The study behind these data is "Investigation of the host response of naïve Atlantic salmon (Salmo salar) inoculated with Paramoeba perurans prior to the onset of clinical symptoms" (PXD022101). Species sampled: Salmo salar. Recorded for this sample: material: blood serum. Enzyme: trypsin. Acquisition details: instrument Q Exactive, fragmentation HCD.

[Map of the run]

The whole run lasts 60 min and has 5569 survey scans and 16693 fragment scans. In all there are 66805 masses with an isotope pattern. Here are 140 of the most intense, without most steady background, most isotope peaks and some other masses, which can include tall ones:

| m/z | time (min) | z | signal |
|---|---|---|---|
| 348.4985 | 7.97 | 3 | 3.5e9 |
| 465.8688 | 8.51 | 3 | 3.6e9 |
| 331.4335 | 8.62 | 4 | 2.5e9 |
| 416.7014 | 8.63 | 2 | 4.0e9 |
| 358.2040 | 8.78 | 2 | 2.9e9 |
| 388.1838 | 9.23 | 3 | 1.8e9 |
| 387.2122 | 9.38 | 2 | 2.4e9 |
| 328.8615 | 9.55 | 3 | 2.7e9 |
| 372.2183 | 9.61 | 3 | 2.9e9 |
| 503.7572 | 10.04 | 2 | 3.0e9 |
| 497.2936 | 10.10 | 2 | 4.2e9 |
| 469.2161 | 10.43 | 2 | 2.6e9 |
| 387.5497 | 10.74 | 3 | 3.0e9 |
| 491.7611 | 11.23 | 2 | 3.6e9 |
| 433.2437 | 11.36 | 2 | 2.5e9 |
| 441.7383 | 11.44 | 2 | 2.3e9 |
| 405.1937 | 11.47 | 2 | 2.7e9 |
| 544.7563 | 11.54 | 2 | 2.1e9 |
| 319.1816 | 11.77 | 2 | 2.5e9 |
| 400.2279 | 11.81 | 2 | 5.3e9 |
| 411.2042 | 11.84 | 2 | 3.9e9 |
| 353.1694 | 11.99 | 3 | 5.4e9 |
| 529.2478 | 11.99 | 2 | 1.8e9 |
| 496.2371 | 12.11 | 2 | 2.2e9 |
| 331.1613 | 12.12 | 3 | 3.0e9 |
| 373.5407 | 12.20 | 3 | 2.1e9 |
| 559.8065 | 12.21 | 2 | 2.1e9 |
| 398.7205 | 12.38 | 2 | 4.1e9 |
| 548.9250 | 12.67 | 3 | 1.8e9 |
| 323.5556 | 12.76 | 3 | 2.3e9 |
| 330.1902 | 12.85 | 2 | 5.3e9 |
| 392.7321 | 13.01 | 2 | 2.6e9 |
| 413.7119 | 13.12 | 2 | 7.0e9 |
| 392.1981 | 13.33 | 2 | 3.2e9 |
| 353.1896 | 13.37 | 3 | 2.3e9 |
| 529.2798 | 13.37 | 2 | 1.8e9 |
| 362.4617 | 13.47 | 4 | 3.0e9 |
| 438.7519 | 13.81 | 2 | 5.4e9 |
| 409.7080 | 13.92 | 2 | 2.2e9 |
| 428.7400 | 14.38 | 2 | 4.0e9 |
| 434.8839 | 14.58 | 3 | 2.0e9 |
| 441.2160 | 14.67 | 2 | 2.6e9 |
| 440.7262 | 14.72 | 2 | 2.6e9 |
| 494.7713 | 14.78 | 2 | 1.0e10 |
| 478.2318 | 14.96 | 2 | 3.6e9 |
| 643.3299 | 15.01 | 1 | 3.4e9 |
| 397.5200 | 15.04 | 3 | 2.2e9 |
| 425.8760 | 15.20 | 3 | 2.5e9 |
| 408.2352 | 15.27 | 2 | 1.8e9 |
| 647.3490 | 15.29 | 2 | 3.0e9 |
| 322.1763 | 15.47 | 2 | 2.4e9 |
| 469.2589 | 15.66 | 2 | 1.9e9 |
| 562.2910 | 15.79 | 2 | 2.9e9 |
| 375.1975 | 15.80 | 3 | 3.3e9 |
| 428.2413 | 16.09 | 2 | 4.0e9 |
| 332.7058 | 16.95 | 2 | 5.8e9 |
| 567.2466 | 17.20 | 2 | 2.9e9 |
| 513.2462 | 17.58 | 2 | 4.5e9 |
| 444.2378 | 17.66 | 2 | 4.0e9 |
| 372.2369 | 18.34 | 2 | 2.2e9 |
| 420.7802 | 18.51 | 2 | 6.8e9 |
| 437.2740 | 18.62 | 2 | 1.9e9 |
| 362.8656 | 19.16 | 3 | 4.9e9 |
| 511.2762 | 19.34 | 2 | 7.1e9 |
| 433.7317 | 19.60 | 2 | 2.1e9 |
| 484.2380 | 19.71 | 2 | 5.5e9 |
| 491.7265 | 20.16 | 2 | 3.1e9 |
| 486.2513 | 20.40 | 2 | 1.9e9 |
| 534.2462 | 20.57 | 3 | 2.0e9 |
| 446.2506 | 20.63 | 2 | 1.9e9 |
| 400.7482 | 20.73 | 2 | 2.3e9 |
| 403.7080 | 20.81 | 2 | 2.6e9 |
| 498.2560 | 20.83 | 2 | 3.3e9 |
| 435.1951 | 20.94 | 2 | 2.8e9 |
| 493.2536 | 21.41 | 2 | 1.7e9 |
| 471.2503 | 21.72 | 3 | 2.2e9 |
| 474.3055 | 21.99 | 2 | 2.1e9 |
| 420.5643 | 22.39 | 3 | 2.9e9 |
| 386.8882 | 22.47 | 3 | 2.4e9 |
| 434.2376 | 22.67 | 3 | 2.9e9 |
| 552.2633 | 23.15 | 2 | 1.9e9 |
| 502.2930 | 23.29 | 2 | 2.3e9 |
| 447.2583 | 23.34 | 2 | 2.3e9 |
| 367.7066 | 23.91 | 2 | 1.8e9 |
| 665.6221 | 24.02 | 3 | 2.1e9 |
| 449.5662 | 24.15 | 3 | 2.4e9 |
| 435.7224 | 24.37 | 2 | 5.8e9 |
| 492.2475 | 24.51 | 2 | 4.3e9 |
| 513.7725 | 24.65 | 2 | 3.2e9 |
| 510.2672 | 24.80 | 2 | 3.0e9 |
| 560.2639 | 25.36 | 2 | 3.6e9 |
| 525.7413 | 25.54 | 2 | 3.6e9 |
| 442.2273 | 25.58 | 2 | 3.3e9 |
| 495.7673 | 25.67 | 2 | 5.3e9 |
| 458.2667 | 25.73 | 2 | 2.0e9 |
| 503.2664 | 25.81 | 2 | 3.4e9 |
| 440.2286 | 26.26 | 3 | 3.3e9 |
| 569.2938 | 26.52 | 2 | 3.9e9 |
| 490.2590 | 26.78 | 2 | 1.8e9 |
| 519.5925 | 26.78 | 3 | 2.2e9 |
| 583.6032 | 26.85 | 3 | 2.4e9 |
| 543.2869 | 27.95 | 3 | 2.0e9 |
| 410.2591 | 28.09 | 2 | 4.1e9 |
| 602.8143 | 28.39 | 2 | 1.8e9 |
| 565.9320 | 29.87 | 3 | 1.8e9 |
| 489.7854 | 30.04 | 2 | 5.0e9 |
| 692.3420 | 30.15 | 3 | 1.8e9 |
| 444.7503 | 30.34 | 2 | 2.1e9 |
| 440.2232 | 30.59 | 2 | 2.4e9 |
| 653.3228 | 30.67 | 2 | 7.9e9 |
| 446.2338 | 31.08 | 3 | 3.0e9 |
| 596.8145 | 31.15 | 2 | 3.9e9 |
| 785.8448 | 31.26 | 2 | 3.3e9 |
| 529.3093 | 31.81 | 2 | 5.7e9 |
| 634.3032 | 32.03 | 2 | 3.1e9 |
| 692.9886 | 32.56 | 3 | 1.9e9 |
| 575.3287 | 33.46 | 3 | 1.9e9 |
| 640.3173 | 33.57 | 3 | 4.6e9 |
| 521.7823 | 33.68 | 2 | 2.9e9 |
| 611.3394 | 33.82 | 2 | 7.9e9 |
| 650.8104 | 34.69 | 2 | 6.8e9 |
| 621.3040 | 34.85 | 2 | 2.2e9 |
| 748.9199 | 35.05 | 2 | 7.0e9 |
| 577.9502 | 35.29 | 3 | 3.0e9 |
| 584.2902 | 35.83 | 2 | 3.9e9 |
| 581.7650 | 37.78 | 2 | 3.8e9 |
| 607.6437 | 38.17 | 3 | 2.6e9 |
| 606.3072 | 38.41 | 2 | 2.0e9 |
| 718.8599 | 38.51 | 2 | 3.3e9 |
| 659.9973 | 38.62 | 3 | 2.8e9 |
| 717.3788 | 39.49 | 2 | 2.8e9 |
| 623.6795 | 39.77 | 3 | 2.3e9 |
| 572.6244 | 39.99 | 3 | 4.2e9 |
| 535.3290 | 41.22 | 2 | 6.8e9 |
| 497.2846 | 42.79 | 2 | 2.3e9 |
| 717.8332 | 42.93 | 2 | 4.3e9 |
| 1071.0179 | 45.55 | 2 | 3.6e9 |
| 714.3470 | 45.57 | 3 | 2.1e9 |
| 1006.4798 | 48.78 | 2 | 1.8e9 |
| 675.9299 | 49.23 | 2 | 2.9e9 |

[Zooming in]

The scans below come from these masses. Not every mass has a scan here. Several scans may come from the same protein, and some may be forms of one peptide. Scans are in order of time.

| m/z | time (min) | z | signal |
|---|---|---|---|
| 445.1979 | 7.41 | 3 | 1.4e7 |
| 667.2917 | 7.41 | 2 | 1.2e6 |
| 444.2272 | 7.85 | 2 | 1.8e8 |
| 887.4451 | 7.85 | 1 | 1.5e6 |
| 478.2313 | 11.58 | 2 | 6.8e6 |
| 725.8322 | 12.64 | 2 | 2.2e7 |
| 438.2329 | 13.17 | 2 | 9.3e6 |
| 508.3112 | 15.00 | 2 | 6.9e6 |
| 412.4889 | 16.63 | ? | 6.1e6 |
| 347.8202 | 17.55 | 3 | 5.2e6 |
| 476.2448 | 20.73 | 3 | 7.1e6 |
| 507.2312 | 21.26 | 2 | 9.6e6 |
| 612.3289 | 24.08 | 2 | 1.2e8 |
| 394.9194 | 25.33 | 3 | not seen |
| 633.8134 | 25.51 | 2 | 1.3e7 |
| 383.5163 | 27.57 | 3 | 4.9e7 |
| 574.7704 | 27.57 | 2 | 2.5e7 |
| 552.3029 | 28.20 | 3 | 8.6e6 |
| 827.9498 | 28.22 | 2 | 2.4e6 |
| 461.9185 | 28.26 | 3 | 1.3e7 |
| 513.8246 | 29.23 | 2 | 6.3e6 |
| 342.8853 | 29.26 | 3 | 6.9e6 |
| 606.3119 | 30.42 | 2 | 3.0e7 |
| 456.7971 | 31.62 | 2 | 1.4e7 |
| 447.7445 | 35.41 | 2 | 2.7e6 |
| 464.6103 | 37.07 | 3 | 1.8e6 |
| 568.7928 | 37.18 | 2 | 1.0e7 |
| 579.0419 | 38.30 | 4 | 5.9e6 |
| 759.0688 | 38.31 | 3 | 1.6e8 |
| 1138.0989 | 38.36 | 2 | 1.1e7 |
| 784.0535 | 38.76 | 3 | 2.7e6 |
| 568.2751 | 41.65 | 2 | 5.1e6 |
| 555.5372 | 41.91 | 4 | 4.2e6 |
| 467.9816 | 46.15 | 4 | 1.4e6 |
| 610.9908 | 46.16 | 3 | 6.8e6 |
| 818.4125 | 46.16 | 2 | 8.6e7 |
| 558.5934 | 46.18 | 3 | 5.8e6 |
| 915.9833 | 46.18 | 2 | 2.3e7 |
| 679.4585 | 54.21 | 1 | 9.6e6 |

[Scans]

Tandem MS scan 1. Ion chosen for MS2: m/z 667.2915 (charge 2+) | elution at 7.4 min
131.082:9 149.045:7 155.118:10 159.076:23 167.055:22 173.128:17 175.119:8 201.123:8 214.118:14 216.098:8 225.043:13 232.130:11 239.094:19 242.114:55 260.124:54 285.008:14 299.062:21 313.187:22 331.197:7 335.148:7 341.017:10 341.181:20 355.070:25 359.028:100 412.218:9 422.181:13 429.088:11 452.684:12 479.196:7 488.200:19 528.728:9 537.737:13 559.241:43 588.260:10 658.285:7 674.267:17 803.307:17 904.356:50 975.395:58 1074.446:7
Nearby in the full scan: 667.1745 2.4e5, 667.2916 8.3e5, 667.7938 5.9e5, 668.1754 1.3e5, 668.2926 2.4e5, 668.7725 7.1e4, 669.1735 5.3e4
Sequence: TGTVATEDHSC(cam)R
Est. probability: 99%
Assigned peaks:
131.082 9 a2
149.045 7 none
155.118 10 none
159.076 23 b2
167.055 22 none
173.128 17 internal-TV-CO
175.119 8 y1
201.123 8 internal-TV
214.118 14 none
216.098 8 none
225.043 13 none
232.130 11 a3
239.094 19 none
242.114 55 b3-H2O
260.124 54 b3
285.008 14 none
299.062 21 none
313.187 22 none
331.197 7 none
335.148 7 y2
341.017 10 none
341.181 20 b4-H2O
355.070 25 none
359.028 100 none
412.218 9 b5-H2O
422.181 13 y3
429.088 11 none
452.684 12 y7(2+)
479.196 7 y8-H2O(2+)
488.200 19 y8(2+)
528.728 9 y9-H2O(2+)
537.737 13 y9(2+)
559.241 43 y4
588.260 10 y10(2+)
658.285 7 prec-H2O(2+)
674.267 17 y5
803.307 17 y6
904.356 50 y7
975.395 58 y8
1074.446 7 none

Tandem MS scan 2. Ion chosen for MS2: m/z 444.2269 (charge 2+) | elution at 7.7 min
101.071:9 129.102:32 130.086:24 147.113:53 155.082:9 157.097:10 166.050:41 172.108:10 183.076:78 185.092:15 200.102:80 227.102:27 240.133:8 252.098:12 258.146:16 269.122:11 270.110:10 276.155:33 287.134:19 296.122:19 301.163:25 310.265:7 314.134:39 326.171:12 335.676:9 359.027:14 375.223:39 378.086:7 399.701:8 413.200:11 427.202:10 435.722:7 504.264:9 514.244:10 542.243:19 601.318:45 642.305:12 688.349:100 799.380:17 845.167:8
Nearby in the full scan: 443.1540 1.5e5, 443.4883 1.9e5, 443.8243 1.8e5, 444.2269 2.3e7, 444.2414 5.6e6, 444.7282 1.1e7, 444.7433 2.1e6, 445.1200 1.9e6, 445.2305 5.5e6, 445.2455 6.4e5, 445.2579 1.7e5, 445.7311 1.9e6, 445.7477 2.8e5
Sequence: AQSPEVEK
Est. probability: 99%
Assigned peaks:
101.071 9 imm Q
129.102 32 y1-H2O
130.086 24 y1-NH3
147.113 53 y1
155.082 9 none
157.097 10 internal-SP-CO
166.050 41 none
172.108 10 a2
183.076 78 b2-NH3
185.092 15 internal-SP
200.102 80 b2
227.102 27 internal-PE
240.133 8 none
252.098 12 none
258.146 16 y2-H2O
269.122 11 b3-H2O
270.110 10 b3-NH3
276.155 33 y2
287.134 19 b3
296.122 19 internal-SPE-H2O
301.163 25 y5(2+)
310.265 7 none
314.134 39 internal-SPE
326.171 12 internal-PEV
335.676 9 y6-H2O(2+)
359.027 14 none
375.223 39 y3
378.086 7 none
399.701 8 y7-H2O(2+)
413.200 11 internal-SPEV
427.202 10 none
435.722 7 none
504.264 9 y4
514.244 10 none
542.243 19 none
601.318 45 y5
642.305 12 none
688.349 100 y6
799.380 17 y7-NH3
845.167 8 none

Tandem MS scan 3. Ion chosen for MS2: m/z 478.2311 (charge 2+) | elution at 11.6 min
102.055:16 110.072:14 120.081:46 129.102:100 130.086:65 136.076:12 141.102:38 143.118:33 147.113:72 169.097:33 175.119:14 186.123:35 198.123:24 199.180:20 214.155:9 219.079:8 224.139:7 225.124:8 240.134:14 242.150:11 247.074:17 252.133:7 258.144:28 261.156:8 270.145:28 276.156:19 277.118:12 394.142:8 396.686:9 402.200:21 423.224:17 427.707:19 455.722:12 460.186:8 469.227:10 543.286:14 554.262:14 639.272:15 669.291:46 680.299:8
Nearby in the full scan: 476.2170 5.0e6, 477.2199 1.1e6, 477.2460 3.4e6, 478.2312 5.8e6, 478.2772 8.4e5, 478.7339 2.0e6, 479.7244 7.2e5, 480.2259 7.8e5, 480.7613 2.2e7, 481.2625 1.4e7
Sequence: AKMDSFEK
Est. probability: 40%
Alternative assignments: ASVQM(ox)FEK (prob. 5%)
Different peptides fit this precursor.
Assigned peaks (first sequence):
102.055 16 imm E
110.072 14 none
120.081 46 imm F
129.102 100 y1-H2O
130.086 65 y1-NH3
136.076 12 none
141.102 38 none
143.118 33 none
147.113 72 y1
169.097 33 none
175.119 14 none
186.123 35 none
198.123 24 none
199.180 20 none
214.155 9 none
219.079 8 none
224.139 7 none
225.124 8 none
240.134 14 none
242.150 11 none
247.074 17 none
252.133 7 none
258.144 28 y2-H2O
261.156 8 none
270.145 28 none
276.156 19 y2
277.118 12 none
394.142 8 none
396.686 9 none
402.200 21 none
423.224 17 y3
427.707 19 none
455.722 12 none
460.186 8 none
469.227 10 prec-H2O(2+)
543.286 14 none
554.262 14 none
639.272 15 none
669.291 46 none
680.299 8 b6

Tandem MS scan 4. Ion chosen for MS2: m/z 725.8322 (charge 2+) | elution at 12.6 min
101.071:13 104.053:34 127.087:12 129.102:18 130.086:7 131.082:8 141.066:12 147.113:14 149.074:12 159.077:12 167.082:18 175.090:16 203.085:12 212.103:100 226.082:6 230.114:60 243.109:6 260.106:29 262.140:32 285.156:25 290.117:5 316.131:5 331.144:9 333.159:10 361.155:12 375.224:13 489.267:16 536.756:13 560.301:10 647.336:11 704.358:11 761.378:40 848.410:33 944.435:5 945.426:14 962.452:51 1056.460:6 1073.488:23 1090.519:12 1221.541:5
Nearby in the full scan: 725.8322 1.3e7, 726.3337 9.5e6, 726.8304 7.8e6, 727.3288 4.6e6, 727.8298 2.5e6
Sequence: ASAMQNSGGSANLDK
Est. probability: 99%
Assigned peaks:
101.071 13 imm Q
104.053 34 imm M
127.087 12 none
129.102 18 y1-H2O
130.086 7 y1-NH3
131.082 8 a2
141.066 12 b2-H2O
147.113 14 y1
149.074 12 none
159.077 12 b2
167.082 18 none
175.090 16 internal-AM-CO
203.085 12 internal-AM
212.103 100 b3-H2O
226.082 6 none
230.114 60 b3
243.109 6 internal-QN
260.106 29 internal-MQ
262.140 32 y2
285.156 25 none
290.117 5 internal-SAM
316.131 5 none
331.144 9 internal-AMQ
333.159 10 a4
361.155 12 b4
375.224 13 y3
489.267 16 y4
536.756 13 y11-H2O(2+)
560.301 10 y5
647.336 11 y6
704.358 11 y7
761.378 40 y8
848.410 33 y9
944.435 5 y10-H2O
945.426 14 y10-NH3
962.452 51 y10
1056.460 6 none
1073.488 23 y11-NH3
1090.519 12 y11
1221.541 5 none

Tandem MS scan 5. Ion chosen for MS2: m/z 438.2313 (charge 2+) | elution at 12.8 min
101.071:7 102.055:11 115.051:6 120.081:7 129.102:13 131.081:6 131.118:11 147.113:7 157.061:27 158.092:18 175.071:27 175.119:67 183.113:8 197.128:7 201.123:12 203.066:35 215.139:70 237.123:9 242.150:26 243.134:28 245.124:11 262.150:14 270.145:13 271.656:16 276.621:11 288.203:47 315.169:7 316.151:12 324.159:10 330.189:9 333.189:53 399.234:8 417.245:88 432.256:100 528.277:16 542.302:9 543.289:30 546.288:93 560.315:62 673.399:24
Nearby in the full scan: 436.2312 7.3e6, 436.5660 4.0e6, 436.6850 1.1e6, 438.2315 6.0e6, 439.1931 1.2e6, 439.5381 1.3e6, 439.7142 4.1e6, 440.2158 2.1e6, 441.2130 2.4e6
Sequence: SDLQVASR
Est. probability: 99%
Assigned peaks:
101.071 7 imm Q
102.055 11 none
115.051 6 none
120.081 7 none
129.102 13 none
131.081 6 none
131.118 11 none
147.113 7 none
157.061 27 none
158.092 18 y1-NH3
175.071 27 a2
175.119 67 y1
183.113 8 none
197.128 7 none
201.123 12 none
203.066 35 b2
215.139 70 none
237.123 9 none
242.150 26 internal-LQ
243.134 28 none
245.124 11 y2-NH3
262.150 14 y2
270.145 13 none
271.656 16 y5-H2O(2+)
276.621 11 none
288.203 47 none
315.169 7 none
316.151 12 b3
324.159 10 none
330.189 9 none
333.189 53 y3
399.234 8 none
417.245 88 none
432.256 100 y4
528.277 16 none
542.302 9 y5-H2O
543.289 30 y5-NH3
546.288 93 none
560.315 62 y5
673.399 24 y6

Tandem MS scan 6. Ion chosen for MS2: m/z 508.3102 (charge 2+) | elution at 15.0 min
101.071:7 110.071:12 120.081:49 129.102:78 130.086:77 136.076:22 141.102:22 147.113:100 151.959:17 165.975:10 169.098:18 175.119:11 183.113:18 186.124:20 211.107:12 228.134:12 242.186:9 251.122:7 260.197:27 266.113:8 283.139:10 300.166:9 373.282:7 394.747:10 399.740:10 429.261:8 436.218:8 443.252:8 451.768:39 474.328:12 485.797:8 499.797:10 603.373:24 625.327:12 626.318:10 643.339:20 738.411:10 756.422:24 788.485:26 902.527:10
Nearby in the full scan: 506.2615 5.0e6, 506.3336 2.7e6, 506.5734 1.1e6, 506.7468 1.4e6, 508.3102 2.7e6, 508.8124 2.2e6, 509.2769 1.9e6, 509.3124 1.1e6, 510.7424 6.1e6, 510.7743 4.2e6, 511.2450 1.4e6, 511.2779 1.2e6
Sequence: DGQKLTLIK
Est. probability: 85%
Assigned peaks:
101.071 7 imm Q
110.071 12 none
120.081 49 none
129.102 78 y1-H2O
130.086 77 y1-NH3
136.076 22 none
141.102 22 none
147.113 100 y1
151.959 17 none
165.975 10 none
169.098 18 none
175.119 11 none
183.113 18 none
186.124 20 none
211.107 12 none
228.134 12 none
242.186 9 y2-H2O
251.122 7 none
260.197 27 y2
266.113 8 none
283.139 10 none
300.166 9 none
373.282 7 y3
394.747 10 none
399.740 10 none
429.261 8 none
436.218 8 none
443.252 8 none
451.768 39 none
474.328 12 y4
485.797 8 none
499.797 10 prec-NH3(2+)
603.373 24 none
625.327 12 b6-H2O
626.318 10 b6-NH3
643.339 20 b6
738.411 10 b7-H2O
756.422 24 b7
788.485 26 none
902.527 10 none

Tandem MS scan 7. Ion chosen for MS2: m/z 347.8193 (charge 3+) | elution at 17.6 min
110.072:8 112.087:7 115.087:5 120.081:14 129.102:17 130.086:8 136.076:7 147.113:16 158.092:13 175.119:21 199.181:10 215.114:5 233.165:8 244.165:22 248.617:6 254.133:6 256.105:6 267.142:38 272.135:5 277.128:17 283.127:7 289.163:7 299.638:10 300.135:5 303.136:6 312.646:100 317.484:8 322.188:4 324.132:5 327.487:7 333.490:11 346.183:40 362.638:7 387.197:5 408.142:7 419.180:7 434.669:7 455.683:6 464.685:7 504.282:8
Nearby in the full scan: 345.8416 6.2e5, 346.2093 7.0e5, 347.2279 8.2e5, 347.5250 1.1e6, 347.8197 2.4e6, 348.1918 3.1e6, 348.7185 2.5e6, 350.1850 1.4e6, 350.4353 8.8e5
Sequence: none found

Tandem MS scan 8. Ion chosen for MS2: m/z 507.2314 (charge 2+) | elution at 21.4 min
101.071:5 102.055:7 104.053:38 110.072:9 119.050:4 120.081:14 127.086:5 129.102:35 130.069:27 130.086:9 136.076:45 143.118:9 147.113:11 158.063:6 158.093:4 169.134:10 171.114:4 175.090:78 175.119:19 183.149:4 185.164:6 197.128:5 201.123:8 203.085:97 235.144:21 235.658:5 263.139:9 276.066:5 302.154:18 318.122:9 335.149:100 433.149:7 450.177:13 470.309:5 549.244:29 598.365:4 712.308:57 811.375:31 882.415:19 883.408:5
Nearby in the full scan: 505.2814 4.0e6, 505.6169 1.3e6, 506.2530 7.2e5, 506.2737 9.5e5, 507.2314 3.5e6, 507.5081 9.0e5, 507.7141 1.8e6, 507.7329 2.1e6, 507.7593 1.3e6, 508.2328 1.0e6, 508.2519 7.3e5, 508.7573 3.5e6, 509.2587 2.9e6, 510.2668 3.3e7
Sequence: MAVYVDC(cam)R
Est. probability: 99%
Assigned peaks:
101.071 5 none
102.055 7 none
104.053 38 imm M
110.072 9 none
119.050 4 none
120.081 14 none
127.086 5 none
129.102 35 none
130.069 27 none
130.086 9 none
136.076 45 imm Y
143.118 9 internal-AV-CO
147.113 11 none
158.063 6 none
158.093 4 y1-NH3
169.134 10 none
171.114 4 internal-AV
175.090 78 a2
175.119 19 y1
183.149 4 none
185.164 6 none
197.128 5 none
201.123 8 none
203.085 97 b2
235.144 21 internal-VY-CO
235.658 5 none
263.139 9 internal-VY
276.066 5 internal-DC(cam)
302.154 18 b3
318.122 9 y2-NH3
335.149 100 y2
433.149 7 y3-NH3
450.177 13 y3
470.309 5 none
549.244 29 y4
598.365 4 none
712.308 57 y5
811.375 31 y6
882.415 19 y7
883.408 5 none

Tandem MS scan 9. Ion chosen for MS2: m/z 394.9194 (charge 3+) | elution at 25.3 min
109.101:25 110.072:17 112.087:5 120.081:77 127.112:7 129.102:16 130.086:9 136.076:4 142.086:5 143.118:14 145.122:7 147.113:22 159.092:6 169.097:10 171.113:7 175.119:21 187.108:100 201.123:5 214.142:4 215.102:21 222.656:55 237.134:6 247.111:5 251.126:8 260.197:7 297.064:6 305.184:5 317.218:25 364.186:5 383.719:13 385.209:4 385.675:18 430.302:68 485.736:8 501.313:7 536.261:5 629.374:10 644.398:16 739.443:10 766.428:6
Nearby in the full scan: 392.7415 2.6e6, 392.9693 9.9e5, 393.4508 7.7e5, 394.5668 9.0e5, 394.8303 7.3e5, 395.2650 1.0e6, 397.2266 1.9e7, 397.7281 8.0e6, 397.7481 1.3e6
Sequence: unidentified

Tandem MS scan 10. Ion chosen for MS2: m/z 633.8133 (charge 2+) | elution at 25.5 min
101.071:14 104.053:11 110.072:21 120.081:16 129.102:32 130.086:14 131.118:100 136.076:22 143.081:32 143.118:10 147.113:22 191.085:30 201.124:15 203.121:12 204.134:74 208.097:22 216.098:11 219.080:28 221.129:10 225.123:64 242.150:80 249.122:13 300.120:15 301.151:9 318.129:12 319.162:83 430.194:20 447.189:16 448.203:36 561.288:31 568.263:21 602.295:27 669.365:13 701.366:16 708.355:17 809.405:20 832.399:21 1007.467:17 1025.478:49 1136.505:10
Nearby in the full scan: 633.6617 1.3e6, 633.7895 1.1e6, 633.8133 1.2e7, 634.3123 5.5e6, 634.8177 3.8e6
Sequence: IQSETFLEDGK
Est. probability: 85%
Alternative assignments: IQSETFIEDGK (prob. 10%)
I/L variants: identical fragment masses.
Assigned peaks (first sequence):
101.071 14 imm Q
104.053 11 none
110.072 21 none
120.081 16 imm F
129.102 32 y1-H2O
130.086 14 y1-NH3
131.118 100 none
136.076 22 none
143.081 32 none
143.118 10 none
147.113 22 y1
191.085 30 none
201.124 15 none
203.121 12 none
204.134 74 y2
208.097 22 none
216.098 11 internal-QS
219.080 28 none
221.129 10 internal-TF-CO
225.123 64 b2-NH3
242.150 80 b2
249.122 13 internal-TF
300.120 15 internal-SET-H2O
301.151 9 y3-H2O
318.129 12 internal-SET
319.162 83 y3
430.194 20 y4-H2O
447.189 16 none
448.203 36 y4
561.288 31 y5
568.263 21 y10-H2O(2+)
602.295 27 none
669.365 13 none
701.366 16 none
708.355 17 y6
809.405 20 y7
832.399 21 none
1007.467 17 y9-H2O
1025.478 49 y9
1136.505 10 y10-NH3

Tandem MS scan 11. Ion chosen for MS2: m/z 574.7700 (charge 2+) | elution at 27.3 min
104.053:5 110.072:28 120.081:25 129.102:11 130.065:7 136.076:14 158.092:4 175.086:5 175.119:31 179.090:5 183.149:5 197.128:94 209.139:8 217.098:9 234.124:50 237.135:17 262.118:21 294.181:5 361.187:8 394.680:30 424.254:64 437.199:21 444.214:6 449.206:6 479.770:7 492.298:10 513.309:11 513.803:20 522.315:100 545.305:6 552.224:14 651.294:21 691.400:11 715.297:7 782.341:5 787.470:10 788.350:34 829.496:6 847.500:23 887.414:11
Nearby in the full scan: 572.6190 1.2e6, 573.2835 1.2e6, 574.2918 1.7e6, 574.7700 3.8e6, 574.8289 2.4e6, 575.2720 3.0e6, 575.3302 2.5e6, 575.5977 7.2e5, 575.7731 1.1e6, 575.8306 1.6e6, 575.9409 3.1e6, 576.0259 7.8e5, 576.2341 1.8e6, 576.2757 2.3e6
Sequence: NFVHVDMMR
Est. probability: 99%
Assigned peaks:
104.053 5 imm M
110.072 28 imm H
120.081 25 imm F
129.102 11 none
130.065 7 none
136.076 14 none
158.092 4 y1-NH3
175.086 5 none
175.119 31 y1
179.090 5 none
183.149 5 none
197.128 94 none
209.139 8 internal-VH-CO
217.098 9 none
234.124 50 a2
237.135 17 internal-VH
262.118 21 b2
294.181 5 none
361.187 8 b3
394.680 30 y6(2+)
424.254 64 none
437.199 21 y3
444.214 6 y7(2+)
449.206 6 none
479.770 7 none
492.298 10 none
513.309 11 none
513.803 20 none
522.315 100 none
545.305 6 none
552.224 14 y4
651.294 21 y5
691.400 11 none
715.297 7 none
782.341 5 none
787.470 10 none
788.350 34 y6
829.496 6 none
847.500 23 none
887.414 11 y7

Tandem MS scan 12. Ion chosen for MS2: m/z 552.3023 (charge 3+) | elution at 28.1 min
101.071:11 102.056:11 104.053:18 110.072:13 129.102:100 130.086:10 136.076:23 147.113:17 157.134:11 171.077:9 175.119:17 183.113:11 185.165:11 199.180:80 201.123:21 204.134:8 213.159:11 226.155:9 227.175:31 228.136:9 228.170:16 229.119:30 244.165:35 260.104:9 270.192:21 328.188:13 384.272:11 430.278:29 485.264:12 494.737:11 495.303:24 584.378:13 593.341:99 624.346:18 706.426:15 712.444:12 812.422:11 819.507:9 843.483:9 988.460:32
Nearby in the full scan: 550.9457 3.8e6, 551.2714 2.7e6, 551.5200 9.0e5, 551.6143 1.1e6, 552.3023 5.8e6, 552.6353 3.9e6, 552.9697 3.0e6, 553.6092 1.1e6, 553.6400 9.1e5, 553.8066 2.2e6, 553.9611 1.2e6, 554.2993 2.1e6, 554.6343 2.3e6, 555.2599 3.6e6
Sequence: RLPQESTMQVQLPK
Est. probability: 99%
Assigned peaks:
101.071 11 imm Q
102.056 11 imm E
104.053 18 imm M
110.072 13 none
129.102 100 y1-H2O
130.086 10 y1-NH3
136.076 23 none
147.113 17 y1
157.134 11 none
171.077 9 none
175.119 17 b3-H2O(2+)
183.113 11 none
185.165 11 none
199.180 80 none
201.123 21 none
204.134 8 none
213.159 11 none
226.155 9 y2-H2O
227.175 31 none
228.136 9 none
228.170 16 none
229.119 30 none
244.165 35 y2
260.104 9 none
270.192 21 b2
328.188 13 none
384.272 11 none
430.278 29 none
485.264 12 none
494.737 11 none
495.303 24 b4
584.378 13 y5
593.341 99 none
624.346 18 b5
706.426 15 none
712.444 12 none
812.422 11 b7
819.507 9 none
843.483 9 y7
988.460 32 none

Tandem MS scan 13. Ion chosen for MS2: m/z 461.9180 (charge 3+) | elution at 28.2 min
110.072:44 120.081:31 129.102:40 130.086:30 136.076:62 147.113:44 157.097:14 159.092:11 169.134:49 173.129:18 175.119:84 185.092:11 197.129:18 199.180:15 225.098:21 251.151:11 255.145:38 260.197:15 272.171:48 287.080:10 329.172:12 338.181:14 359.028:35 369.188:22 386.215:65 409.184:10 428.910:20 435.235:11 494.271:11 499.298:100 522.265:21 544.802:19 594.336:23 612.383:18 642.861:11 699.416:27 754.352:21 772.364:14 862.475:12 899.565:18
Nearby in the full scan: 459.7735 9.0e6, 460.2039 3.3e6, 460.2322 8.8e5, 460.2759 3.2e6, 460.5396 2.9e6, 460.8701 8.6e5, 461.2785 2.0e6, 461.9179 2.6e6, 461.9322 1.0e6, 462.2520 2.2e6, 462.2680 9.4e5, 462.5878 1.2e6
Sequence: SPSHLYSIINPR
Est. probability: 99%
Assigned peaks:
110.072 44 imm H
120.081 31 none
129.102 40 none
130.086 30 none
136.076 62 imm Y
147.113 44 none
157.097 14 a2
159.092 11 none
169.134 49 none
173.129 18 none
175.119 84 y1
185.092 11 b2
197.129 18 none
199.180 15 none
225.098 21 internal-SH
251.151 11 internal-HL
255.145 38 y2-NH3
260.197 15 none
272.171 48 y2
287.080 10 none
329.172 12 none
338.181 14 internal-SHL
359.028 35 none
369.188 22 y3-NH3
386.215 65 y3
409.184 10 b4
428.910 20 none
435.235 11 internal-PSHL
494.271 11 a5
499.298 100 y4
522.265 21 b5
544.802 19 none
594.336 23 none
612.383 18 y5
642.861 11 none
699.416 27 y6
754.352 21 b7-H2O
772.364 14 b7
862.475 12 y7
899.565 18 none

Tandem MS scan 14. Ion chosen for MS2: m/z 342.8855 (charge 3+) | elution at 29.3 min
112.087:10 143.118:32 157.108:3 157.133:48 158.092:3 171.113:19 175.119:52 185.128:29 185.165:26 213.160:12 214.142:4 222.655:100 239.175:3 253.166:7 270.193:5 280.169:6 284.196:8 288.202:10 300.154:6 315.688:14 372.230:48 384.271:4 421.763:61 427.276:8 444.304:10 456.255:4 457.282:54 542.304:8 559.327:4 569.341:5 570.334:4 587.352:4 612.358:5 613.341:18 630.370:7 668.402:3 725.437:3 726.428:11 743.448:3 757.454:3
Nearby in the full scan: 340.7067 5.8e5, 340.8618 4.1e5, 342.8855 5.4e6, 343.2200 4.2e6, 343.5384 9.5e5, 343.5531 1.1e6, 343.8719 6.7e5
Sequence: LAVLADLRR
Est. probability: 99%
Assigned peaks:
112.087 10 imm R-NH3
143.118 32 internal-AV-CO
157.108 3 y1-H2O
157.133 48 a2
158.092 3 y1-NH3
171.113 19 internal-AV
175.119 52 y1
185.128 29 b2
185.165 26 internal-VL-CO
213.160 12 internal-VL
214.142 4 y3-NH3(2+)
222.655 100 y3(2+)
239.175 3 none
253.166 7 none
270.193 5 internal-LR
280.169 6 y4(2+)
284.196 8 b3
288.202 10 none
300.154 6 internal-LAD
315.688 14 y5(2+)
372.230 48 y6(2+)
384.271 4 none
421.763 61 y7(2+)
427.276 8 y3-NH3
444.304 10 y3
456.255 4 internal-ADLR
457.282 54 y8(2+)
542.304 8 y4-NH3
559.327 4 y4
569.341 5 none
570.334 4 none
587.352 4 none
612.358 5 y5-H2O
613.341 18 y5-NH3
630.370 7 y5
668.402 3 none
725.437 3 y6-H2O
726.428 11 y6-NH3
743.448 3 y6
757.454 3 none

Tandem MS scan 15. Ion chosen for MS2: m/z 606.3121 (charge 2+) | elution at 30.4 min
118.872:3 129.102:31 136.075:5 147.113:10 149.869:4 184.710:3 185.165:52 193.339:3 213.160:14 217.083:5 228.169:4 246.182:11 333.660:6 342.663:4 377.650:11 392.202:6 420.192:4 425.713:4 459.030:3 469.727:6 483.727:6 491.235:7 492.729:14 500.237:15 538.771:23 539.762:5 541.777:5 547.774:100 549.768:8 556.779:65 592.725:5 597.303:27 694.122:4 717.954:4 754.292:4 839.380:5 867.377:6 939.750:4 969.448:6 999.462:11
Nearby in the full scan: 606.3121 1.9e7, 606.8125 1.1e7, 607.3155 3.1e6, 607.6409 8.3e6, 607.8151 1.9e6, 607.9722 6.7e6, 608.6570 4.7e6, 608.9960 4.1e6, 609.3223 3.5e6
Sequence: no peptide assigned

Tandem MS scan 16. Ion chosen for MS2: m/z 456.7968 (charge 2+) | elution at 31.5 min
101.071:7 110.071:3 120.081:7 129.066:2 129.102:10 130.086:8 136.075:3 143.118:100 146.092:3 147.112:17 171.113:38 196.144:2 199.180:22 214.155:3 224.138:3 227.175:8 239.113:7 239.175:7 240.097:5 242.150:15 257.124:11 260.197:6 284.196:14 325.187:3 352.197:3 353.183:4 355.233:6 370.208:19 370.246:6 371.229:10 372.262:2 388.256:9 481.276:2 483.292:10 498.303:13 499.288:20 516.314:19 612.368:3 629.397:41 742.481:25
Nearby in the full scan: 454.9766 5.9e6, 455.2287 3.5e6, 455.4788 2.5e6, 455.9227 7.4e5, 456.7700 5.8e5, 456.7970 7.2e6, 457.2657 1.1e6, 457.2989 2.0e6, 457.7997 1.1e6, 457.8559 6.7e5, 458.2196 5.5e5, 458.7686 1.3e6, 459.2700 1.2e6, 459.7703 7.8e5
Sequence: GLLLQQIK
Est. probability: 99%
Assigned peaks:
101.071 7 imm Q
110.071 3 none
120.081 7 none
129.066 2 none
129.102 10 y1-H2O
130.086 8 y1-NH3
136.075 3 none
143.118 100 a2
146.092 3 none
147.112 17 y1
171.113 38 b2
196.144 2 none
199.180 22 internal-LL-CO
214.155 3 internal-LQ-CO
224.138 3 none
227.175 8 internal-LL
239.113 7 none
239.175 7 none
240.097 5 none
242.150 15 internal-LQ
257.124 11 internal-QQ
260.197 6 y2
284.196 14 b3
325.187 3 none
352.197 3 none
353.183 4 none
355.233 6 internal-LLQ
370.208 19 internal-LQQ
370.246 6 y3-H2O
371.229 10 y3-NH3
372.262 2 none
388.256 9 y3
481.276 2 none
483.292 10 internal-LLQQ
498.303 13 y4-H2O
499.288 20 y4-NH3
516.314 19 y4
612.368 3 y5-NH3
629.397 41 y5
742.481 25 y6

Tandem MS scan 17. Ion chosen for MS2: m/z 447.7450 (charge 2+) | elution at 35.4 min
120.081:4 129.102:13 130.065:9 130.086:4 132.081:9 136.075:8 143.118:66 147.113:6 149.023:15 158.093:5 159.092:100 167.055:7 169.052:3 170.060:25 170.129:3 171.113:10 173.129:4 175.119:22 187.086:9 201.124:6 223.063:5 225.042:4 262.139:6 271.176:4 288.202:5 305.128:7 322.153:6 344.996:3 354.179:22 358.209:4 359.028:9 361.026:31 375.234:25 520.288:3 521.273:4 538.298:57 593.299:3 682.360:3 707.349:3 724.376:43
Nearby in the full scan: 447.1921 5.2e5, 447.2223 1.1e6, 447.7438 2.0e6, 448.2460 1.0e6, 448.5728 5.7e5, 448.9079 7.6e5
Sequence: GLWYSLR
Est. probability: 99%
Assigned peaks:
120.081 4 none
129.102 13 none
130.065 9 none
130.086 4 none
132.081 9 none
136.075 8 imm Y
143.118 66 a2
147.113 6 none
149.023 15 none
158.093 5 y1-NH3
159.092 100 imm W
167.055 7 none
169.052 3 none
170.060 25 none
170.129 3 none
171.113 10 b2
173.129 4 internal-SL-CO
175.119 22 y1
187.086 9 none
201.124 6 internal-SL
223.063 5 none
225.042 4 none
262.139 6 none
271.176 4 y2-NH3
288.202 5 y2
305.128 7 none
322.153 6 none
344.996 3 none
354.179 22 y5-NH3(2+)
358.209 4 y3-NH3
359.028 9 none
361.026 31 none
375.234 25 y3
520.288 3 y4-H2O
521.273 4 y4-NH3
538.298 57 y4
593.299 3 none
682.360 3 none
707.349 3 y5-NH3
724.376 43 y5

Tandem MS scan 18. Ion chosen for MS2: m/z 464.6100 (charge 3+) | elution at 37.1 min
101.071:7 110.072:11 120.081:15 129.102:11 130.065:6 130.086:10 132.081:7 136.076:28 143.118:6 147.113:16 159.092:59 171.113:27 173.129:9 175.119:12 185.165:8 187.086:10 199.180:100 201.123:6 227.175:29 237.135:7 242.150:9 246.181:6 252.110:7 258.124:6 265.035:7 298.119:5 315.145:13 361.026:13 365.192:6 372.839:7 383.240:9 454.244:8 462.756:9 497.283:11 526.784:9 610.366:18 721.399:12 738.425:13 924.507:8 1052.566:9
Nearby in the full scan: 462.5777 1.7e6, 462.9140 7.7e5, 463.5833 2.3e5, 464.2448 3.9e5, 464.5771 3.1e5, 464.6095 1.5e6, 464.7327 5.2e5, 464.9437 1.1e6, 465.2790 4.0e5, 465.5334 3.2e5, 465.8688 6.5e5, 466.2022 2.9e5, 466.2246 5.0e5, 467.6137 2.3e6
Sequence: LLIGAWQLNHVK
Est. probability: 99%
Assigned peaks:
101.071 7 imm Q
110.072 11 imm H
120.081 15 none
129.102 11 y1-H2O
130.065 6 none
130.086 10 y1-NH3
132.081 7 none
136.076 28 none
143.118 6 internal-IG-CO
147.113 16 y1
159.092 59 imm W
171.113 27 internal-IG
173.129 9 none
175.119 12 none
185.165 8 none
187.086 10 none
199.180 100 a2
201.123 6 none
227.175 29 b2
237.135 7 internal-HV
242.150 9 internal-QL
246.181 6 y2
252.110 7 internal-NH
258.124 6 internal-AW
265.035 7 none
298.119 5 none
315.145 13 internal-WQ
361.026 13 none
365.192 6 internal-LNH
372.839 7 none
383.240 9 y3
454.244 8 y7-NH3(2+)
462.756 9 y7(2+)
497.283 11 y4
526.784 9 y9(2+)
610.366 18 y5
721.399 12 y6-NH3
738.425 13 y6
924.507 8 y7
1052.566 9 y9

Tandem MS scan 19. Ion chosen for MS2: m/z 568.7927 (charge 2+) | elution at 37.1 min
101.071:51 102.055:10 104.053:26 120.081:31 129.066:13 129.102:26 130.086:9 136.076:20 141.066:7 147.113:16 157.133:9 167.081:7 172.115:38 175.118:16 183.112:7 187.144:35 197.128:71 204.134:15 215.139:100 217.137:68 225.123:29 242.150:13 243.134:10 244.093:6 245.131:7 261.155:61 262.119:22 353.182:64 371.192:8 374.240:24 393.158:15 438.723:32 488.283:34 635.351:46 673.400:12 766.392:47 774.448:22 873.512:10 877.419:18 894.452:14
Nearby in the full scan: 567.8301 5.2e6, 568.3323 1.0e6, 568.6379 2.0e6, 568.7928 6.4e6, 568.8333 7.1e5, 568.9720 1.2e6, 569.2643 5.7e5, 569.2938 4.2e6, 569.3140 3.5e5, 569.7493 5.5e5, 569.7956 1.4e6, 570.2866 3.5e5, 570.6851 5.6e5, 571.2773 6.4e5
Sequence: ELQMFNIGGK
Est. probability: 99%
Assigned peaks:
101.071 51 imm Q
102.055 10 a1
104.053 26 imm M
120.081 31 imm F
129.066 13 none
129.102 26 y1-H2O
130.086 9 y1-NH3
136.076 20 none
141.066 7 none
147.113 16 y1
157.133 9 none
167.081 7 none
172.115 38 none
175.118 16 none
183.112 7 none
187.144 35 none
197.128 71 none
204.134 15 y2
215.139 100 a2
217.137 68 none
225.123 29 b2-H2O
242.150 13 internal-LQ
243.134 10 b2
244.093 6 none
245.131 7 none
261.155 61 y3
262.119 22 internal-FN
353.182 64 b3-H2O
371.192 8 b3
374.240 24 y4
393.158 15 internal-MFN
438.723 32 none
488.283 34 y5
635.351 46 y6
673.400 12 none
766.392 47 y7
774.448 22 none
873.512 10 none
877.419 18 y8-NH3
894.452 14 y8

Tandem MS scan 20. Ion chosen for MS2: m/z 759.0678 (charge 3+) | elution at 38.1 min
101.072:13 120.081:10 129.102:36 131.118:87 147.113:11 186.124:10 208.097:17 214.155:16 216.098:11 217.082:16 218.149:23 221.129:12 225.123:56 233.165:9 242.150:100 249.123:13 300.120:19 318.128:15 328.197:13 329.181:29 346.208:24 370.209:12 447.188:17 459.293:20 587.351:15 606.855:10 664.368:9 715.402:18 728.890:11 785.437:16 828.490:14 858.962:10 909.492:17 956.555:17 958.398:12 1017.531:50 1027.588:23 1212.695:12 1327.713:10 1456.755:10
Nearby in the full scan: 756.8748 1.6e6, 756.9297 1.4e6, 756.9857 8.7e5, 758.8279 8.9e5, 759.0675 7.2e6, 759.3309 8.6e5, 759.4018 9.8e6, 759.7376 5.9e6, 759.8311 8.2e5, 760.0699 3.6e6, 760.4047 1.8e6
Compared with scan 10, this peptide measures about 1008.57 Da heavier. Recurring here: scan 10's b2 and y1. Moved by the same mass: that scan's y2 to 1212.70 (y11 here), y3 to 1327.71 (y12 here), y4 to 1456.76 (y13 here).
Sequence: IQSETFLEDGKAQLQQIQAK
Est. probability: 99%
Assigned peaks:
101.072 13 imm Q
120.081 10 imm F
129.102 36 y1-H2O
131.118 87 none
147.113 11 y1
186.124 10 internal-GK
208.097 17 none
214.155 16 a2
216.098 11 internal-QS
217.082 16 internal-SE
218.149 23 y2
221.129 12 internal-TF-CO
225.123 56 b2-NH3
233.165 9 none
242.150 100 b2
249.123 13 internal-TF
300.120 19 internal-SET-H2O
318.128 15 internal-SET
328.197 13 y3-H2O
329.181 29 b3
346.208 24 y3
370.209 12 internal-QLQ
447.188 17 none
459.293 20 y4
587.351 15 y5
606.855 10 y11(2+)
664.368 9 y12(2+)
715.402 18 y6
728.890 11 y13(2+)
785.437 16 y14(2+)
828.490 14 y7
858.962 10 y15(2+)
909.492 17 y16(2+)
956.555 17 y8
958.398 12 none
1017.531 50 y18(2+)
1027.588 23 y9
1212.695 12 y11
1327.713 10 y12
1456.755 10 y13

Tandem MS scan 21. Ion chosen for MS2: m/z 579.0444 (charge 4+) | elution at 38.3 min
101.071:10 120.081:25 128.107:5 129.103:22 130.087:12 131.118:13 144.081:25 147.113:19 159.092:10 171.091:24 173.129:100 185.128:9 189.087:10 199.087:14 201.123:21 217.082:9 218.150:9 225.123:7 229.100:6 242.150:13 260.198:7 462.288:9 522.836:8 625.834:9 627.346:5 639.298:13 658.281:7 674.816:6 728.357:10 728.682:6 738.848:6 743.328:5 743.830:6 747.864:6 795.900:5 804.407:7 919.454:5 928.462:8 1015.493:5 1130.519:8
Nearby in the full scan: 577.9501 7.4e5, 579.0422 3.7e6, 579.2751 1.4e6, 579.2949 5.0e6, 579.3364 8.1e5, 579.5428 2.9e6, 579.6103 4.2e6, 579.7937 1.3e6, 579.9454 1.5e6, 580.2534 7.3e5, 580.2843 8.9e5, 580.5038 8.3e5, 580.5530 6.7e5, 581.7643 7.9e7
Sequence: IQSETFLEDGKAQLQQIQAK, carrying a potassium ion in place of a proton (+37.956 Da) at an undetermined site
Est. probability: 40%
Assigned peaks:
101.071 10 imm Q
120.081 25 imm F
128.107 5 none
129.103 22 y1-H2O
130.087 12 y1-NH3
131.118 13 none
144.081 25 none
147.113 19 y1
159.092 10 none
171.091 24 none
173.129 100 none
185.128 9 none
189.087 10 none
199.087 14 none
201.123 21 y2-NH3
217.082 9 none
218.150 9 y2
225.123 7 b2-NH3
229.100 6 none
242.150 13 b2
260.198 7 none
462.288 9 none
522.836 8 none
625.834 9 none
627.346 5 none
639.298 13 none
658.281 7 none
674.816 6 none
728.357 10 none
728.682 6 none
738.848 6 y13-H2O(2+)
743.328 5 b13(2+)
743.830 6 b13(2+) 13C
747.864 6 y13(2+)
795.900 5 y14-NH3(2+)
804.407 7 y14(2+)
919.454 5 y16-H2O(2+)
928.462 8 y16(2+)
1015.493 5 none
1130.519 8 none

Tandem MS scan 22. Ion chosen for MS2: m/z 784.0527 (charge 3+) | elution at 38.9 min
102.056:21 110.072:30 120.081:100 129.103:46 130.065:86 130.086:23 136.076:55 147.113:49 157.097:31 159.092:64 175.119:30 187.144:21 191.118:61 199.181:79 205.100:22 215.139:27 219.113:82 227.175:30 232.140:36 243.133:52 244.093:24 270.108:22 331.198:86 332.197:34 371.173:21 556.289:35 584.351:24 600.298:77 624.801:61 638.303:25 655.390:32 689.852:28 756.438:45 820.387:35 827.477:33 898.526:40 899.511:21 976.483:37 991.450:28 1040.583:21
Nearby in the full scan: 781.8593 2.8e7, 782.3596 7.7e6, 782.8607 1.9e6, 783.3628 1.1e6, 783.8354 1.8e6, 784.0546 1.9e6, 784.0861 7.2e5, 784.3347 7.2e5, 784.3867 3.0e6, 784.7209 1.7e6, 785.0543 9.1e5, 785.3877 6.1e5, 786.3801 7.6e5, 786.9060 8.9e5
Sequence: C(cam)PLGYTGLEINGVGVSYAQSHK
Est. probability: 60%
Assigned peaks:
102.056 21 imm E
110.072 30 imm H
120.081 100 none
129.103 46 y1-H2O
130.065 86 none
130.086 23 y1-NH3
136.076 55 imm Y
147.113 49 y1
157.097 31 none
159.092 64 none
175.119 30 none
187.144 21 none
191.118 61 none
199.181 79 none
205.100 22 none
215.139 27 none
219.113 82 none
227.175 30 none
232.140 36 none
243.133 52 none
244.093 24 none
270.108 22 none
331.198 86 none
332.197 34 none
371.173 21 b3
556.289 35 none
584.351 24 none
600.298 77 none
624.801 61 none
638.303 25 none
655.390 32 none
689.852 28 none
756.438 45 none
820.387 35 y7
827.477 33 none
898.526 40 none
899.511 21 none
976.483 37 y9
991.450 28 b9
1040.583 21 none

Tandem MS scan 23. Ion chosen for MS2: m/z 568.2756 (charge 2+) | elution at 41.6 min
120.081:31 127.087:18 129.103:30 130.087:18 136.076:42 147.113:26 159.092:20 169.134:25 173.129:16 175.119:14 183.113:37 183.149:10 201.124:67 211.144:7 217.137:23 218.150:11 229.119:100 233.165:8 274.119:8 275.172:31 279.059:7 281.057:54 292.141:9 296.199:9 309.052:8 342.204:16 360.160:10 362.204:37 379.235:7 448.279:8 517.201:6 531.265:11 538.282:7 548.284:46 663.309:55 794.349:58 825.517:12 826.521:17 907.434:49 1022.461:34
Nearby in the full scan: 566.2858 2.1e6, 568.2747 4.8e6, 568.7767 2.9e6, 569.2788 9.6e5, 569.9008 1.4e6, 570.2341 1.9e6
Sequence: IDLMDWSGAK
Est. probability: 99%
Assigned peaks:
120.081 31 none
127.087 18 none
129.103 30 y1-H2O
130.087 18 y1-NH3
136.076 42 none
147.113 26 y1
159.092 20 imm W
169.134 25 none
173.129 16 none
175.119 14 none
183.113 37 none
183.149 10 none
201.124 67 a2
211.144 7 none
217.137 23 none
218.150 11 y2
229.119 100 b2
233.165 8 none
274.119 8 internal-WS
275.172 31 y3
279.059 7 none
281.057 54 none
292.141 9 none
296.199 9 none
309.052 8 none
342.204 16 b3
360.160 10 internal-DLM
362.204 37 y4
379.235 7 none
448.279 8 none
517.201 6 none
531.265 11 none
538.282 7 none
548.284 46 y5
663.309 55 y6
794.349 58 y7
825.517 12 none
826.521 17 none
907.434 49 y8
1022.461 34 y9

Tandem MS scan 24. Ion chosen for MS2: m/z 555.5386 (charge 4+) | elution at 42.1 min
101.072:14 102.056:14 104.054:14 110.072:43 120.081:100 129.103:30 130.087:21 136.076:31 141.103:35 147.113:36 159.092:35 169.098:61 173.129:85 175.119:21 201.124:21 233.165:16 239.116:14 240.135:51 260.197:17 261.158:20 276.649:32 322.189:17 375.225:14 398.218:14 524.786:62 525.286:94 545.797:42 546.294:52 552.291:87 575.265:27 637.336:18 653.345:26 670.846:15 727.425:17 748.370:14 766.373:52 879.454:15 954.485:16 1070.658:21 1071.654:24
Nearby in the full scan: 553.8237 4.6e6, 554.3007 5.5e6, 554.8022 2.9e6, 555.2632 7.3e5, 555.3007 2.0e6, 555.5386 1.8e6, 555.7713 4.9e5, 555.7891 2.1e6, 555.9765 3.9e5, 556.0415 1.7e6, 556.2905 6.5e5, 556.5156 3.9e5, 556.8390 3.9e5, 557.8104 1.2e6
Sequence: LAHTVDELPAAFGMLTPGHNK
Est. probability: 99%
Assigned peaks:
101.072 14 none
102.056 14 imm E
104.054 14 imm M
110.072 43 imm H
120.081 100 imm F
129.103 30 y1-H2O
130.087 21 y1-NH3
136.076 31 none
141.103 35 internal-PA-CO
147.113 36 y1
159.092 35 none
169.098 61 internal-PA
173.129 85 internal-TV-CO
175.119 21 none
201.124 21 internal-TV
233.165 16 none
239.116 14 internal-HT
240.135 51 internal-PAA
260.197 17 none
261.158 20 y2
276.649 32 y5(2+)
322.189 17 b3
375.225 14 none
398.218 14 y3
524.786 62 none
525.286 94 none
545.797 42 none
546.294 52 none
552.291 87 y5
575.265 27 internal-PAAFGM
637.336 18 b6
653.345 26 y6
670.846 15 y13(2+)
727.425 17 none
748.370 14 b7-H2O
766.373 52 b7
879.454 15 b8
954.485 16 y9
1070.658 21 none
1071.654 24 none

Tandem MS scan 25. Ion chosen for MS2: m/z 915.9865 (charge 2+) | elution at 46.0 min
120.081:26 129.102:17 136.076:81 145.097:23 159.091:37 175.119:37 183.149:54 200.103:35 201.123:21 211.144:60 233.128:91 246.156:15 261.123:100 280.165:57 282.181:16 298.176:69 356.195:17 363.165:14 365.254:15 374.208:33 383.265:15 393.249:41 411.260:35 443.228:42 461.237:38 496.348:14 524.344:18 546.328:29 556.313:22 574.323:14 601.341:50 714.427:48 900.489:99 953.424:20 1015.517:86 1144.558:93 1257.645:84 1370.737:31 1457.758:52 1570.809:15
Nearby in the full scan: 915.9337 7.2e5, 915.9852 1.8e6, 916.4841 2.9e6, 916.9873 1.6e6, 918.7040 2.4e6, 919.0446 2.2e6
Sequence: YPLSLLEDGELGAQVAR
Est. probability: 99%
Assigned peaks:
120.081 26 none
129.102 17 none
136.076 81 imm Y
145.097 23 none
159.091 37 none
175.119 37 y1
183.149 54 internal-PL-CO
200.103 35 internal-AQ
201.123 21 internal-LS
211.144 60 internal-PL
233.128 91 a2
246.156 15 y2
261.123 100 b2
280.165 57 internal-PLS-H2O
282.181 16 none
298.176 69 internal-PLS
356.195 17 b3-H2O
363.165 14 none
365.254 15 none
374.208 33 b3
383.265 15 none
393.249 41 none
411.260 35 internal-PLSL
443.228 42 b4-H2O
461.237 38 b4
496.348 14 none
524.344 18 internal-PLSLL
546.328 29 a5
556.313 22 b5-H2O
574.323 14 b5
601.341 50 y6
714.427 48 y7
900.489 99 y9
953.424 20 none
1015.517 86 y10
1144.558 93 y11
1257.645 84 y12
1370.737 31 y13
1457.758 52 y14
1570.809 15 none

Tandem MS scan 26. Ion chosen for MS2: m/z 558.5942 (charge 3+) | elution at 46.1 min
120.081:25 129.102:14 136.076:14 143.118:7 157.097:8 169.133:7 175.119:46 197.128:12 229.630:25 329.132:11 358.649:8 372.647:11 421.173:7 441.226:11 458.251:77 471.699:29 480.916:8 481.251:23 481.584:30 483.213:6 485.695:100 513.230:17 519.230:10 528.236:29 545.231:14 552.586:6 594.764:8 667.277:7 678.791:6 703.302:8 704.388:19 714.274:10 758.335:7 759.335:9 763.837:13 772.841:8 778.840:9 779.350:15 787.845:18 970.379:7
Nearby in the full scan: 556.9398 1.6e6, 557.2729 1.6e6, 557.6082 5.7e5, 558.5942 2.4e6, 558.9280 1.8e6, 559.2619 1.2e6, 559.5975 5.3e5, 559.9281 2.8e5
Sequence: VGLAYDSPEFVPWR, carrying a potassium ion in place of a proton (+37.956 Da) at an undetermined site
Est. probability: 40%
Assigned peaks:
120.081 25 imm F
129.102 14 a2
136.076 14 imm Y
143.118 7 none
157.097 8 b2
169.133 7 internal-VP-CO
175.119 46 y1
197.128 12 internal-VP
229.630 25 y3(2+)
329.132 11 none
358.649 8 none
372.647 11 none
421.173 7 none
441.226 11 y3-NH3
458.251 77 y3
471.699 29 none
480.916 8 none
481.251 23 none
481.584 30 none
483.213 6 none
485.695 100 none
513.230 17 none
519.230 10 none
528.236 29 none
545.231 14 none
552.586 6 prec-H2O(3+)
594.764 8 none
667.277 7 y10(2+)
678.791 6 none
703.302 8 none
704.388 19 y5
714.274 10 none
758.335 7 none
759.335 9 none
763.837 13 none
772.841 8 none
778.840 9 none
779.350 15 y13-NH3(2+)
787.845 18 y13(2+)
970.379 7 none

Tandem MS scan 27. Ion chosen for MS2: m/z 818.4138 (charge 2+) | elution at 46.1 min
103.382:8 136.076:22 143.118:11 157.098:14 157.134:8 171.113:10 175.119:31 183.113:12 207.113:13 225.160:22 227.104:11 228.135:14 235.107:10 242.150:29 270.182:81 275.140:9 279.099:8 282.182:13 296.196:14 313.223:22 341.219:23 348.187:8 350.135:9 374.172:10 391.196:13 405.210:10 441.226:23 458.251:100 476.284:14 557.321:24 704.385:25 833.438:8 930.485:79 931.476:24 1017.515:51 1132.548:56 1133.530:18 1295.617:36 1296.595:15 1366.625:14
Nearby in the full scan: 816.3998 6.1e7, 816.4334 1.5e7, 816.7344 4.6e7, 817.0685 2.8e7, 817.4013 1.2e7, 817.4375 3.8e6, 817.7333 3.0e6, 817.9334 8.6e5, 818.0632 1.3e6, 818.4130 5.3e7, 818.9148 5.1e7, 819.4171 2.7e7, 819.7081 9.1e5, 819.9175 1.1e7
Sequence: VGLAYDSPEFVPWR
Est. probability: 99%
Assigned peaks:
103.382 8 none
136.076 22 imm Y
143.118 11 internal-GL-CO
157.098 14 b2
157.134 8 none
171.113 10 internal-GL
175.119 31 y1
183.113 12 none
207.113 13 internal-AY-CO
225.160 22 none
227.104 11 internal-PE
228.135 14 none
235.107 10 internal-AY
242.150 29 internal-GLA
270.182 81 b3
275.140 9 none
279.099 8 internal-YD
282.182 13 none
296.196 14 none
313.223 22 a4
341.219 23 b4
348.187 8 none
350.135 9 internal-AYD
374.172 10 internal-PEF
391.196 13 none
405.210 10 none
441.226 23 y3-NH3
458.251 100 y3
476.284 14 none
557.321 24 y4
704.385 25 y5
833.438 8 y6
930.485 79 y7
931.476 24 none
1017.515 51 y8
1132.548 56 y9
1133.530 18 none
1295.617 36 y10
1296.595 15 none
1366.625 14 none

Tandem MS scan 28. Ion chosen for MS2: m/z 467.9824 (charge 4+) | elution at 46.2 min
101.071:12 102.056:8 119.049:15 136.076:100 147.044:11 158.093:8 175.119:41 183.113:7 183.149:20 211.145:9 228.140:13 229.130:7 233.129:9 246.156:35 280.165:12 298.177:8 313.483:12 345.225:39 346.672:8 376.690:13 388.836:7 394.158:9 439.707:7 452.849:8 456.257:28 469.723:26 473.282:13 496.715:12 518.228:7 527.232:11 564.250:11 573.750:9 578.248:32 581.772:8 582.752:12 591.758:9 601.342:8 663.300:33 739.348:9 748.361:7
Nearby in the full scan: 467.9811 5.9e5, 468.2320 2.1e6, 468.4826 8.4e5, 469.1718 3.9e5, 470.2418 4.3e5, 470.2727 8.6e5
Sequence: no peptide assigned

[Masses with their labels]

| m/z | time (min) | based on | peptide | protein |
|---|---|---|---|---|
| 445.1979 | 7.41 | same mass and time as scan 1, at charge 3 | TGTVATEDHSC(cam)R | Alpha-2-antiplasmin-like (A0A1S3RM62) |
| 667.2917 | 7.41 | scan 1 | TGTVATEDHSC(cam)R | Alpha-2-antiplasmin-like (A0A1S3RM62) |
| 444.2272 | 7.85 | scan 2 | AQSPEVEK | AFP4 |
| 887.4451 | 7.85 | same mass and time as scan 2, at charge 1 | AQSPEVEK | AFP4 |
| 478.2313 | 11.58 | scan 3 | AKMDSFEK (only a guess) | - |
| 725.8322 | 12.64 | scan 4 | ASAMQNSGGSANLDK | Alpha-2-antiplasmin isoform X1 (A0ABM3DLQ9) |
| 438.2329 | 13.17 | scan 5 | SDLQVASR | Alpha-2-antiplasmin isoform X1 (A0ABM3DLQ9) |
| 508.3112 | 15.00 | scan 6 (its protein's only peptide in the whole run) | DGQKLTLIK | Mitochondrial glutamate carrier 1 (A0ABM3CDJ9) (rests on one peptide) |
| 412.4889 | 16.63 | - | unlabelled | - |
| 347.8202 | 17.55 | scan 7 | unlabelled | - |
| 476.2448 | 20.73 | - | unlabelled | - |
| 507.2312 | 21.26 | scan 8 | MAVYVDC(cam)R | thbs4a |
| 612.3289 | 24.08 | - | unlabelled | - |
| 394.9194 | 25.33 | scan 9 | unlabelled | - |
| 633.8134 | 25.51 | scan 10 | IQSETFLEDGK | AFP4 |
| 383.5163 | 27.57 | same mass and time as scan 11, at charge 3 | NFVHVDMMR | Alpha-2-antiplasmin-like (A0A1S3RM62) |
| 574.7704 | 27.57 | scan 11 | NFVHVDMMR | Alpha-2-antiplasmin-like (A0A1S3RM62) |
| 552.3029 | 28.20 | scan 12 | RLPQESTMQVQLPK | a variant or close relative of Alpha-2-antiplasmin-like (A0A1S3RM62) |
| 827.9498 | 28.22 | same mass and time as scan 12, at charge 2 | RLPQESTMQVQLPK | a variant or close relative of Alpha-2-antiplasmin-like (A0A1S3RM62) |
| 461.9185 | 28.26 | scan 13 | SPSHLYSIINPR | thbs4a |
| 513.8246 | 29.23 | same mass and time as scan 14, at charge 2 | LAVLADLRR | Phospholipid transfer protein-like (A0A1S3P7R9) |
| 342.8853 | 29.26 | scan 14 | LAVLADLRR | Phospholipid transfer protein-like (A0A1S3P7R9) |
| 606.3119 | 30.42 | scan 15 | unlabelled | - |
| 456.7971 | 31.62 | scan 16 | GLLLQQIK | thbs4a |
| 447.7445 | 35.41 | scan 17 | GLWYSLR | fgl1b |
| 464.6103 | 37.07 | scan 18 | LLIGAWQLNHVK | fgl1b |
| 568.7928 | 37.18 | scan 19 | ELQMFNIGGK | Apolipoprotein M (A0A1S3M8M8) |
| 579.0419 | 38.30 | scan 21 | IQSETFLEDGKAQLQQIQAK and a potassium ion in place of a proton (+37.956 Da), position not fixed by the fragments (only a guess) | AFP4, if the peptide is right |
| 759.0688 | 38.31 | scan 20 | IQSETFLEDGKAQLQQIQAK | AFP4 |
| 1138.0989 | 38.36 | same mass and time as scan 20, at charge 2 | IQSETFLEDGKAQLQQIQAK | AFP4 |
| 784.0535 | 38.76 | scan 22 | C(cam)PLGYTGLEINGVGVSYAQSHK (uncertain) | thbs4a, if the peptide is right |
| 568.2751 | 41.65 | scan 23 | IDLMDWSGAK | fgl1b |
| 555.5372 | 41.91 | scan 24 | LAHTVDELPAAFGMLTPGHNK | thbs4a |
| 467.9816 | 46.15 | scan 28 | unlabelled | - |
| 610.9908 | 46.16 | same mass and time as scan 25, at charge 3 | YPLSLLEDGELGAQVAR | Alpha-2-antiplasmin-like (A0A1S3RM62) |
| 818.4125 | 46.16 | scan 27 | VGLAYDSPEFVPWR | lcn15 |
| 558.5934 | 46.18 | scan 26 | VGLAYDSPEFVPWR plus a potassium ion in place of a proton (+37.956 Da), site not determined (only a guess) | lcn15, if the peptide is right |
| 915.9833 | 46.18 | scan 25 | YPLSLLEDGELGAQVAR | Alpha-2-antiplasmin-like (A0A1S3RM62) |
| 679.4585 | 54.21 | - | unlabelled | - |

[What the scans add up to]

- Scans 1, 11, 12 and 25: 4 peptides of Alpha-2-antiplasmin-like (LOC106603572, A0A1S3RM62) or of its close relatives.
- Scans 2, 10 and 20: 3 peptides of Type-4 ice-structuring protein (AFP4, B5X6Y1). These scans cover residues 21-28 and 51-70 of its 120 residues. Scan 21 may belong here too.
- Scans 4 and 5: 2 peptides of Alpha-2-antiplasmin isoform X1 (LOC106581172, A0ABM3DLQ9). These scans cover residues 185-192 and 461-475 of its 497 residues.
- Scans 8, 13, 16 and 24: 4 peptides of Thrombospondin-4a (thbs4a, A0A1S3PF42). These scans cover residues 65-76, 136-164 and 235-242 of its 946 residues. Scan 22 may belong here too.
- Scans 17, 18 and 23: 3 peptides of Fibrinogen like 1B (fgl1b, A0ABM3EQU2). These scans cover residues 43-54, 185-194 and 303-309 of its 333 residues.